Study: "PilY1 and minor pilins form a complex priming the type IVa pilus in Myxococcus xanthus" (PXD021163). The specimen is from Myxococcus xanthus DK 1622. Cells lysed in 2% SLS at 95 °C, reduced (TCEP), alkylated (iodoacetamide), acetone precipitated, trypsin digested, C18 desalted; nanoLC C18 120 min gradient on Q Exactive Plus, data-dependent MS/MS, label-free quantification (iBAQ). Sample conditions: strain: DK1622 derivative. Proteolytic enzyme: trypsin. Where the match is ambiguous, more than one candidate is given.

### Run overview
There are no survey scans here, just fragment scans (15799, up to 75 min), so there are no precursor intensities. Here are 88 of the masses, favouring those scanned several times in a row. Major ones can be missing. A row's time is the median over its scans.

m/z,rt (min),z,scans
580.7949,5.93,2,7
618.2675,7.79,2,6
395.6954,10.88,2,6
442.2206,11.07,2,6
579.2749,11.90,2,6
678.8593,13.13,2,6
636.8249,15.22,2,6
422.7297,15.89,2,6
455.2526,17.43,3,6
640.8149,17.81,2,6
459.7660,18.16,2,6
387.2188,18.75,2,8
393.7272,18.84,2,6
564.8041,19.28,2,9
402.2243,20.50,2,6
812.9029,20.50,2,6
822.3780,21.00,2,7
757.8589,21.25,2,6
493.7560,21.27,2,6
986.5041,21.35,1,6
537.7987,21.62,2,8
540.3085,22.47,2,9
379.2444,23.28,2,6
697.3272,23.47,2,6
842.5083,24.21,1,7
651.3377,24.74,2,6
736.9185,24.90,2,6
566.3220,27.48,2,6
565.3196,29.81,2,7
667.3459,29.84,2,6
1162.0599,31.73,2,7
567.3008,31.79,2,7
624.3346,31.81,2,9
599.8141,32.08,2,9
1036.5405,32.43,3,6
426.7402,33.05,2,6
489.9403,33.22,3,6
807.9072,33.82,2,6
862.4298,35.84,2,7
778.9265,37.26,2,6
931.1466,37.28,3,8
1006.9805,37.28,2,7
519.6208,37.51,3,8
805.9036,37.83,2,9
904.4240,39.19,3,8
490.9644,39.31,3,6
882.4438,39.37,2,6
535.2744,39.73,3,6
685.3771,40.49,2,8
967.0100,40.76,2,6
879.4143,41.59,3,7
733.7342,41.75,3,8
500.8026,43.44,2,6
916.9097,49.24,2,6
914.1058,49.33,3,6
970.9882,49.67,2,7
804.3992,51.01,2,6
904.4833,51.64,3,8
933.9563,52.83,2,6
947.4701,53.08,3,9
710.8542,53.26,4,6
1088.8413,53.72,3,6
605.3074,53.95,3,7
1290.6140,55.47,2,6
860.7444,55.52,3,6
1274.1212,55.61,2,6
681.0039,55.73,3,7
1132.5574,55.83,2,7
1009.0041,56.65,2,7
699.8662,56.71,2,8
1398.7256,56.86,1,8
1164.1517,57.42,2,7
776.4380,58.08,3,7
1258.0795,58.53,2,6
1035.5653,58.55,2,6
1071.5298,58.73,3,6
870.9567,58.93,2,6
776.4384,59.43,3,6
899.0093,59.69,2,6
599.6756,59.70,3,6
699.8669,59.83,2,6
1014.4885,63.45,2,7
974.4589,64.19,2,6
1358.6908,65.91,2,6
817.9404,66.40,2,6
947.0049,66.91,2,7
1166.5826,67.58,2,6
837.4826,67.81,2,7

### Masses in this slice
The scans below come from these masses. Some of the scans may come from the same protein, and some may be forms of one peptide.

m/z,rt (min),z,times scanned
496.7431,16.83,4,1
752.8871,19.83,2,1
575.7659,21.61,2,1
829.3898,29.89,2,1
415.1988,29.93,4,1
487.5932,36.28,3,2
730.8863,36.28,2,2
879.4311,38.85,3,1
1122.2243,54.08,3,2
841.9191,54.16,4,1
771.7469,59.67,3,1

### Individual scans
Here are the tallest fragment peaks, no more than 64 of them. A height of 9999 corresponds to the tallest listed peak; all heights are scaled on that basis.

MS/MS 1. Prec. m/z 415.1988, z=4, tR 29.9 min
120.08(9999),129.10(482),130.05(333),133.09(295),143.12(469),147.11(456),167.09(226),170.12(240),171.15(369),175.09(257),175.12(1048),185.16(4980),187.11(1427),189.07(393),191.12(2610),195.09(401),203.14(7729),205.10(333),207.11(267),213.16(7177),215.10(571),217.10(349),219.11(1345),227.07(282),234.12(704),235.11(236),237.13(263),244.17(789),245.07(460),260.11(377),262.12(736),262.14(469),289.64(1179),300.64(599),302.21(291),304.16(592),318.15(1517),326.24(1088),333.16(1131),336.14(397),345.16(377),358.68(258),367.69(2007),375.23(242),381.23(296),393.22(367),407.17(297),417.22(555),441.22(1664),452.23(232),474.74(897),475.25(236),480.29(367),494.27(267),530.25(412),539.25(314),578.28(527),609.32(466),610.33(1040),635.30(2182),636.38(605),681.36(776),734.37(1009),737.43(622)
Putative IDs:
1. AFNFTEDVVGHHER - high, 99%
Peak assignments: 120.08 = imm F | 167.09 = internal GH-CO | 175.12 = y1 | 187.11 = internal DV-CO | 191.12 = a2 | 195.09 = internal GH | 215.10 = internal DV | 219.11 = b2 | 234.12 = internal FN-CO | 262.12 = internal FN | 289.64 = y4++ | 304.16 = y2 | 318.15 = y5++ | 333.16 = b3 | 358.68 = y6-H2O++ | 367.69 = y6++ | 393.22 = internal VVGH | 417.22 = y7++ | 441.22 = y3 | 474.74 = y8++ | 530.25 = y9-H2O++ | 539.25 = y9++ | 578.28 = y4 | 635.30 = y5 | 734.37 = y6

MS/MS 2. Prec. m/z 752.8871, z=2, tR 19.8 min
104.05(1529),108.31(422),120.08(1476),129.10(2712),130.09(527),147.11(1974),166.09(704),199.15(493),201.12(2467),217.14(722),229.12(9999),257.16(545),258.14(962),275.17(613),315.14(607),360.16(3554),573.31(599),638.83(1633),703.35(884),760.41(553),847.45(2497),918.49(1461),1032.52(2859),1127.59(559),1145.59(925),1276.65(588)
Putative IDs:
1. VEMLNASKEDLQK - high, 99%
Peak assignments: 104.05 = imm M | 129.10 = y1-H2O | 130.09 = y1-NH3 | 147.11 = y1 | 201.12 = a2 | 229.12 = b2 | 257.16 = y2-H2O | 258.14 = y2-NH3 | 275.17 = y2 | 360.16 = b3 | 573.31 = y10++ | 638.83 = y11++ | 703.35 = y12++ | 760.41 = y6 | 847.45 = y7 | 918.49 = y8 | 1032.52 = y9 | 1127.59 = y10-H2O | 1276.65 = y11

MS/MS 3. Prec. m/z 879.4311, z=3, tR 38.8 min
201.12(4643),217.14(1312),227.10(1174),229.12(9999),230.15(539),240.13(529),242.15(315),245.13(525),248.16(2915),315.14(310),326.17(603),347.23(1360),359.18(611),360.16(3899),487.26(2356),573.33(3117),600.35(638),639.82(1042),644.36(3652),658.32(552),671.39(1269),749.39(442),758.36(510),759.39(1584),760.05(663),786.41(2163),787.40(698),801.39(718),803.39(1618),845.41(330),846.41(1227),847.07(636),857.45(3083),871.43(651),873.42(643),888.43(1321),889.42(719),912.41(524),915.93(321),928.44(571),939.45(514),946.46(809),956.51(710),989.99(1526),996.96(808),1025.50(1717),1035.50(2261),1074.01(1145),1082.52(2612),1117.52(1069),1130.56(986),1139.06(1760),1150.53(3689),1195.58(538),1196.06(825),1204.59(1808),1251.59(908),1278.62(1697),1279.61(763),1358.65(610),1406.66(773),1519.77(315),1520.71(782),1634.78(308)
Against scan 2, this peptide measures about 1131.51 Da heavier. Shared peaks include that scan's b2 and b3. Moved by the same mass, divided by the ion's charge: that scan's y1 to 1278.62 (y11 here), y2 to 1406.66 (y12 here), y10++ to 1139.06 (y20++ here), y11++ to 1204.59 (y21++ here).
Putative IDs:
1. VEMLNASKEDLQKDFEDAPEVTK - high, 99%
Peak assignments: 201.12 = a2 | 217.14 = internal ML-CO | 227.10 = internal PE | 229.12 = b2 | 230.15 = y2-H2O | 242.15 = internal LQ | 245.13 = internal ML | 248.16 = y2 | 326.17 = internal PEV | 347.23 = y3 | 359.18 = internal MLN | 360.16 = b3 | 573.33 = y5 | 639.82 = y11++ | 644.36 = y6 | 658.32 = b6 | 759.39 = y7 | 801.39 = b14++ | 803.39 = y21+++ | 846.41 = y22+++ | 873.42 = precursor-H2O+++ | 888.43 = y8 | 939.45 = b16++ | 946.46 = y16++ | 989.99 = y17++ | 996.96 = b17++ | 1025.50 = y18++ | 1035.50 = y9 | 1074.01 = y19-NH3++ | 1082.52 = y19++ | 1117.52 = b10 | 1130.56 = y20-NH3++ | 1139.06 = y20++ | 1150.53 = y10 | 1195.58 = y21-H2O++ | 1196.06 = y21-NH3++ | 1204.59 = y21++ | 1278.62 = y11 | 1358.65 = b12 | 1406.66 = y12 | 1519.77 = y13 | 1634.78 = y14
Probable co-eluting peptide: VDDEGNTIKDETDFTVADAIPGSAR/3 at m/z 879.41, with 487.26 = y5 | 600.35 = y6 | 671.39 = y7 | 786.41 = y8 | 857.45 = y9

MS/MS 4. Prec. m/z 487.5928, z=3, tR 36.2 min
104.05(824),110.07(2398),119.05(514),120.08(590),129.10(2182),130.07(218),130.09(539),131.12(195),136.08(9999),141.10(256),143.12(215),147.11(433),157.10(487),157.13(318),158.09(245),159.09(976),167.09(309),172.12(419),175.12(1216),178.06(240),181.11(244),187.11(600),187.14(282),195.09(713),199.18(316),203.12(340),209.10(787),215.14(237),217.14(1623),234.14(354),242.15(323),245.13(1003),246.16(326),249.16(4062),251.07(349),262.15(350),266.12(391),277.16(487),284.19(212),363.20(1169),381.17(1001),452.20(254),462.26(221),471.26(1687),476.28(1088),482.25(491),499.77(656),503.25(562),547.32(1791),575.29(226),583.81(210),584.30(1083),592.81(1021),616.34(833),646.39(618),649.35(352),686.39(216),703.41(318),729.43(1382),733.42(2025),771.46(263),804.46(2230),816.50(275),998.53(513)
Putative IDs:
1. YLWGHASVALTSR - high, 99%
Peak assignments: 110.07 = imm H | 136.08 = imm Y | 158.09 = y1-NH3 | 159.09 = imm W | 167.09 = internal GH-CO | 175.12 = y1 | 181.11 = internal HA-CO | 187.11 = internal SV | 187.14 = internal LT-CO | 195.09 = internal GH | 209.10 = internal HA | 215.14 = internal LT | 249.16 = a2 | 262.15 = y2 | 266.12 = internal GHA | 277.16 = b2 | 363.20 = y3 | 381.17 = internal WGH | 452.20 = internal WGHA | 462.26 = y9-H2O++ | 471.26 = y9++ | 476.28 = y4 | 499.77 = y10++ | 547.32 = y5 | 583.81 = y11-H2O++ | 584.30 = y11-NH3++ | 592.81 = y11++ | 646.39 = y6 | 649.35 = y12++ | 733.42 = y7 | 804.46 = y8 | 998.53 = y10

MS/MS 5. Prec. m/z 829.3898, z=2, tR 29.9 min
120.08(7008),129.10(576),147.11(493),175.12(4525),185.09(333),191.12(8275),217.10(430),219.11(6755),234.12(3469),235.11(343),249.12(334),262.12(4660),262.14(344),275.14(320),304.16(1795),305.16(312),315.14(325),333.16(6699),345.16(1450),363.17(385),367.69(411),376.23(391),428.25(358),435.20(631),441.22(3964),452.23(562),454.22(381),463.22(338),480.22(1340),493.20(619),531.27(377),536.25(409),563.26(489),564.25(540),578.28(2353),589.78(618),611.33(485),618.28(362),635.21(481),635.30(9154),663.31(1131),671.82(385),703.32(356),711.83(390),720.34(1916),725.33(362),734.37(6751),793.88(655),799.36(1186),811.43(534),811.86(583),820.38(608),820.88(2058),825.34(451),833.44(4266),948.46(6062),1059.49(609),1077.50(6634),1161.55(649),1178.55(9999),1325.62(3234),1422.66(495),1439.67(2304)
Same neutral mass as scan 1, in a different charge state and at about the same time. Shared peaks include scan 1's b2, b3, y1, y2, y3, y4, y5 and y6.
Putative IDs:
1. AFNFTEDVVGHHER - high, 99%
Peak assignments: 120.08 = imm F | 175.12 = y1 | 191.12 = a2 | 219.11 = b2 | 234.12 = internal FN-CO | 249.12 = internal FT | 262.12 = internal FN | 304.16 = y2 | 305.16 = a3 | 315.14 = b3-H2O | 333.16 = b3 | 345.16 = internal NFT-H2O | 363.17 = internal NFT | 441.22 = y3 | 452.23 = a4 | 480.22 = b4 | 563.26 = b5-H2O | 564.25 = b5-NH3 | 578.28 = y4 | 589.78 = y10++ | 618.28 = y5-NH3 | 635.30 = y5 | 663.31 = y11++ | 711.83 = y12-NH3++ | 720.34 = y12++ | 734.37 = y6 | 793.88 = y13++ | 820.38 = precursor-H2O++ | 820.88 = precursor-NH3++ | 825.34 = b7 | 833.44 = y7 | 948.46 = y8 | 1059.49 = y9-H2O | 1077.50 = y9 | 1178.55 = y10 | 1325.62 = y11 | 1422.66 = y12-NH3 | 1439.67 = y12

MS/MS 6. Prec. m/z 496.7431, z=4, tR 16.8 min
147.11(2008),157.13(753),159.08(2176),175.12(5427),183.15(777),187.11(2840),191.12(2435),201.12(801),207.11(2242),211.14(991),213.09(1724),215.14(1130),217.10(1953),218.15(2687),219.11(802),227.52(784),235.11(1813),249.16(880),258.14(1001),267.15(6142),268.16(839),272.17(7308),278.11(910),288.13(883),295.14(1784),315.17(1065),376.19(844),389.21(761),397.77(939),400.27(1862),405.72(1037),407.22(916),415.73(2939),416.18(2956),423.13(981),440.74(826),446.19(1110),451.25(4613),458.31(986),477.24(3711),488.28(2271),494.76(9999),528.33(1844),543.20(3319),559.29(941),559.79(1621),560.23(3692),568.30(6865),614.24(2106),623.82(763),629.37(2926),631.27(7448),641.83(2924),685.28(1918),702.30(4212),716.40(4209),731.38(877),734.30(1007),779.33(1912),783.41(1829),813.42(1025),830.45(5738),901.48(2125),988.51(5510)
Putative IDs:
1. KDSDNAAFFSANSTQKPR - high, 99%
Peak assignments: 159.08 = internal SA | 175.12 = y1 | 191.12 = internal AF-CO | 207.11 = internal FS-CO | 217.10 = internal FS-H2O | 219.11 = internal AF | 235.11 = internal FS | 267.15 = internal FF-CO | 272.17 = y2 | 295.14 = internal FF | 400.27 = y3 | 407.22 = y7-NH3++ | 415.73 = y7++ | 416.18 = b8-H2O++ | 446.19 = b4 | 451.25 = y8++ | 494.76 = y9++ | 528.33 = y4 | 543.20 = b5-NH3 | 559.29 = y10-H2O++ | 560.23 = b5 | 568.30 = y10++ | 614.24 = b6-NH3 | 629.37 = y5 | 631.27 = b6 | 641.83 = y11++ | 685.28 = b7-NH3 | 702.30 = b7 | 716.40 = y6 | 813.42 = y7-NH3 | 830.45 = y7 | 901.48 = y8 | 988.51 = y9

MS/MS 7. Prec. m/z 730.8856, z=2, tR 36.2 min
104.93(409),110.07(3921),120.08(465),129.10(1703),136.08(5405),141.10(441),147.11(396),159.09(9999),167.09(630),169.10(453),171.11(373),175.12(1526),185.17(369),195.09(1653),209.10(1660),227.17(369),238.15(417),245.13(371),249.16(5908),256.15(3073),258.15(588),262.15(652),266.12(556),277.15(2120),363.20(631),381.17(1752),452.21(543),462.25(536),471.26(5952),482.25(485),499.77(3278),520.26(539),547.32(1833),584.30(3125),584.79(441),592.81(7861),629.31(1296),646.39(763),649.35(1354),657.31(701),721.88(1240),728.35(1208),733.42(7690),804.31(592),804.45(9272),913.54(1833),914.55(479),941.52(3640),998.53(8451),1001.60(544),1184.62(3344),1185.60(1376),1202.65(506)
The same neutral mass as scan 4, at another charge and at about the same time. The peaks in common include scan 4's y6, y7, y8, y9++, y10, y10++, y11++ and y12++.
Putative IDs:
1. YLWGHASVALTSR - high, 99%
Peak assignments: 110.07 = imm H | 136.08 = imm Y | 159.09 = imm W | 167.09 = internal GH-CO | 171.11 = internal VA | 175.12 = y1 | 195.09 = internal GH | 209.10 = internal HA | 245.13 = y2-NH3 | 249.16 = a2 | 258.15 = internal ASV | 262.15 = y2 | 266.12 = internal GHA | 277.15 = b2 | 363.20 = y3 | 381.17 = internal WGH | 462.25 = y9-H2O++ | 471.26 = y9++ | 499.77 = y10++ | 520.26 = b4 | 547.32 = y5 | 584.30 = y11-NH3++ | 592.81 = y11++ | 629.31 = a5 | 646.39 = y6 | 649.35 = y12++ | 657.31 = b5 | 721.88 = precursor-H2O++ | 728.35 = b6 | 733.42 = y7 | 804.45 = y8 | 941.52 = y9 | 998.53 = y10 | 1184.62 = y11

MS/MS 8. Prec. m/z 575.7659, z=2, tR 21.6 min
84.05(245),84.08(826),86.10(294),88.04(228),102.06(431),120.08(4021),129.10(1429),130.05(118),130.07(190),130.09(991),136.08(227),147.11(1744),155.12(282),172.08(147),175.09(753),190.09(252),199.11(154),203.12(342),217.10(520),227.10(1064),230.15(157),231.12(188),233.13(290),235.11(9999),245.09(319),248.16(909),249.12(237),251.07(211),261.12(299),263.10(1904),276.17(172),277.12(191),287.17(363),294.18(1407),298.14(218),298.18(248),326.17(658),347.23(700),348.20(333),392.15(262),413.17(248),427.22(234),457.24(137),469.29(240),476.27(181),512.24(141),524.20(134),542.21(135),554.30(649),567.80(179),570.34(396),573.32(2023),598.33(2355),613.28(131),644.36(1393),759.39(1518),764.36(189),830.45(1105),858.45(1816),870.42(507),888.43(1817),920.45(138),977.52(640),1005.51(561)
Relative to scan 3, the neutral mass is about 1485.75 Da lighter. Shared peaks include scan 3's y2, y3, y5, y6, y7 and y8.
Putative IDs:
1. DFEDAPEVTK - high, 99%
Peak assignments: 84.05 = imm E-H2O | 84.08 = imm K-NH3 | 88.04 = a1 | 102.06 = imm E | 120.08 = imm F | 129.10 = y1-H2O | 130.09 = y1-NH3 | 147.11 = y1 | 199.11 = internal PE-CO | 227.10 = internal PE | 230.15 = y2-H2O | 235.11 = a2 | 245.09 = b2-H2O | 248.16 = y2 | 249.12 = internal FE-CO | 263.10 = b2 | 277.12 = internal FE | 287.17 = y5++ | 298.14 = internal APE | 326.17 = internal PEV | 347.23 = y3 | 392.15 = b3 | 413.17 = internal EDAP | 427.22 = internal PEVT | 476.27 = y4 | 573.32 = y5 | 644.36 = y6 | 759.39 = y7 | 870.42 = y8-H2O | 888.43 = y8
Probable co-eluting peptide: RIGAAEPYFK/2 at m/z 576.31, with 294.18 = y2 | 457.24 = y3 | 554.30 = y4 | 598.33 = b6 | 858.45 = b8 | 1005.51 = b9

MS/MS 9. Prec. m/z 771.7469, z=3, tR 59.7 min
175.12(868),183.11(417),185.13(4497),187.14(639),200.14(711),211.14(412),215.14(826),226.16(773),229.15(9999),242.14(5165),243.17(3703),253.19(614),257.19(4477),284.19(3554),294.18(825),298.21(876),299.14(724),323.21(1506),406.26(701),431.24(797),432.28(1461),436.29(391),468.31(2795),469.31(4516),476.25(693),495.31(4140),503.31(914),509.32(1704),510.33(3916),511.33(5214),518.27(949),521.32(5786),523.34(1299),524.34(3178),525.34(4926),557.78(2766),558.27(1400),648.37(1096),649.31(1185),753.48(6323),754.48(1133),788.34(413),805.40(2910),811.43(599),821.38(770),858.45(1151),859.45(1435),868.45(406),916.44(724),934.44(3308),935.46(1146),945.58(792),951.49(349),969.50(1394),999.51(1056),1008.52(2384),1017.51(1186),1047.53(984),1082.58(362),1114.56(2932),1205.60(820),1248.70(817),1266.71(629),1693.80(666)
Putative IDs:
1. IALPPKPEVYGTIEGVMSHFK - high, 99%
Peak assignments: 185.13 = b2 | 294.18 = y2 | 298.21 = b3 | 431.24 = y3 | 518.27 = y4 | 649.31 = y5 | 805.40 = y7 | 916.44 = y8-H2O | 934.44 = y8 | 945.58 = b9 | 999.51 = y18-H2O++ | 1008.52 = y18++ | 1047.53 = y9 | 1205.60 = y11 | 1248.70 = b12-H2O | 1266.71 = b12

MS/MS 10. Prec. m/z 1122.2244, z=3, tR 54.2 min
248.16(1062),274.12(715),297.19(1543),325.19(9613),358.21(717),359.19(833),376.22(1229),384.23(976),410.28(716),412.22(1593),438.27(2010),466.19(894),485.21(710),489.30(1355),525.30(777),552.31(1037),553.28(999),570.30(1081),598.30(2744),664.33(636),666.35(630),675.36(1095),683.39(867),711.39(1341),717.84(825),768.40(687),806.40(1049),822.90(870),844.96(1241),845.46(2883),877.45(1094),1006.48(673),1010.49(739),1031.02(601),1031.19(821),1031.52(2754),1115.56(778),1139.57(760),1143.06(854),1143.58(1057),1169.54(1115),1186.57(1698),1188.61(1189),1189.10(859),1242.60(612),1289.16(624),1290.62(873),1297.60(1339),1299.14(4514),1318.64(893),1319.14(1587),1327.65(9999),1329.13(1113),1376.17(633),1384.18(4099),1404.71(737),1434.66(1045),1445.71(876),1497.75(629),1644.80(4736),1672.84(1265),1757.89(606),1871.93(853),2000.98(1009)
Putative IDs:
1. WSPNIIGPQSGGAVENLPLHQYEAMGEIQTK - high, 99%
Peak assignments: 248.16 = y2 | 274.12 = b2 | 325.19 = internal PNI | 358.21 = y3-H2O | 359.19 = y3-NH3 | 376.22 = y3 | 412.22 = internal SPNI | 438.27 = internal PNII | 485.21 = b4 | 489.30 = y4 | 570.30 = a5 | 598.30 = b5 | 675.36 = y6 | 683.39 = a6 | 711.39 = b6 | 717.84 = y12++ | 768.40 = b7 | 806.40 = y7 | 822.90 = y14++ | 877.45 = y8 | 1006.48 = y9 | 1031.19 = y29+++ | 1031.52 = y29+++ M+1 | 1143.06 = y21++ | 1169.54 = y10 | 1186.57 = y22++ | 1290.62 = y24-NH3++ | 1297.60 = y11 | 1299.14 = y24++ | 1318.64 = y25-H2O++ | 1319.14 = y25-NH3++ | 1327.65 = y25++ | 1384.18 = y26++ | 1434.66 = y12 | 1497.75 = y28++ | 1644.80 = y14 | 1757.89 = y15 | 1871.93 = y16 | 2000.98 = y17

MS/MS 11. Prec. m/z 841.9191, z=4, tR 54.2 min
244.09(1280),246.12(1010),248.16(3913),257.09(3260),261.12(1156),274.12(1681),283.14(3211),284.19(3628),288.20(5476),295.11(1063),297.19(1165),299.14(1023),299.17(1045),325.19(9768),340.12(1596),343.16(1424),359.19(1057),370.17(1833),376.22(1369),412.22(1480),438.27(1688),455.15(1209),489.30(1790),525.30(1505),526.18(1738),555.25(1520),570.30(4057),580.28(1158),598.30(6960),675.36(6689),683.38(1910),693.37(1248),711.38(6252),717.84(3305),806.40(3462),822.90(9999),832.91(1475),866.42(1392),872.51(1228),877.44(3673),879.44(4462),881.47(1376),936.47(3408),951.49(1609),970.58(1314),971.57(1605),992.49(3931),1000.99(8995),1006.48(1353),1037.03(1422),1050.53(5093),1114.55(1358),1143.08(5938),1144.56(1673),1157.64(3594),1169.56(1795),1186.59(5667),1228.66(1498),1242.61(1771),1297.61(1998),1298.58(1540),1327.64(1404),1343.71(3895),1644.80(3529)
Same neutral mass as scan 10, at another charge and at about the same time. The peaks in common include scan 10's y10, y11, y12++, y14, y14++, y21++, y22++ and y25++.
Putative IDs:
1. WSPNIIGPQSGGAVENLPLHQYEAMGEIQTK - high, 99%
Peak assignments: 244.09 = internal EN | 246.12 = a2 | 248.16 = y2 | 274.12 = b2 | 283.14 = internal GPQ | 299.14 = internal SPN | 325.19 = internal PNI | 343.16 = internal VEN | 359.19 = y3-NH3 | 370.17 = internal GPQS | 376.22 = y3 | 412.22 = internal SPNI | 438.27 = internal PNII | 489.30 = y4 | 570.30 = a5 | 580.28 = b5-H2O | 598.30 = b5 | 675.36 = y6 | 693.37 = b6-H2O | 711.38 = b6 | 717.84 = y12++ | 806.40 = y7 | 822.90 = y14++ | 866.42 = y24+++ | 877.44 = y8 | 879.44 = y15++ | 936.47 = y16++ | 992.49 = y17-NH3++ | 1000.99 = y17++ | 1006.48 = y9 | 1050.53 = y18++ | 1114.55 = y20++ | 1143.08 = y21++ | 1169.56 = y10 | 1186.59 = y22++ | 1297.61 = y11 | 1327.64 = y25++ | 1644.80 = y14

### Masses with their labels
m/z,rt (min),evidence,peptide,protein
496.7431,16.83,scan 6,KDSDNAAFFSANSTQKPR,Type VI secretion protein (Q1D304)
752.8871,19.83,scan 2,VEMLNASKEDLQK,Type VI secretion protein (Q1D304)
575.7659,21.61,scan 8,DFEDAPEVTK,Type VI secretion protein (Q1D304)
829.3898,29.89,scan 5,AFNFTEDVVGHHER,Type VI secretion protein (Q1D304)
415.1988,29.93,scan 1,AFNFTEDVVGHHER,Type VI secretion protein (Q1D304)
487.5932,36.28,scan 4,YLWGHASVALTSR,Type VI secretion protein (Q1D304)
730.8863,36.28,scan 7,YLWGHASVALTSR,Type VI secretion protein (Q1D304)
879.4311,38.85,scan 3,VEMLNASKEDLQKDFEDAPEVTK,Type VI secretion protein (Q1D304)
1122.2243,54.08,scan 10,WSPNIIGPQSGGAVENLPLHQYEAMGEIQTK,Type VI secretion protein (Q1D304)
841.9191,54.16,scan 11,WSPNIIGPQSGGAVENLPLHQYEAMGEIQTK,Type VI secretion protein (Q1D304)
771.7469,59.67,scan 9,IALPPKPEVYGTIEGVMSHFK,nuoD

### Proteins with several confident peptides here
- Scans 1, 2, 3, 4, 5, 6, 7, 8, 10 and 11: 7 peptides of Type VI secretion protein (MXAN_4808, Q1D304). These scans cover residues 116-138, 260-286, 296-326 and 353-370 of its 494 residues.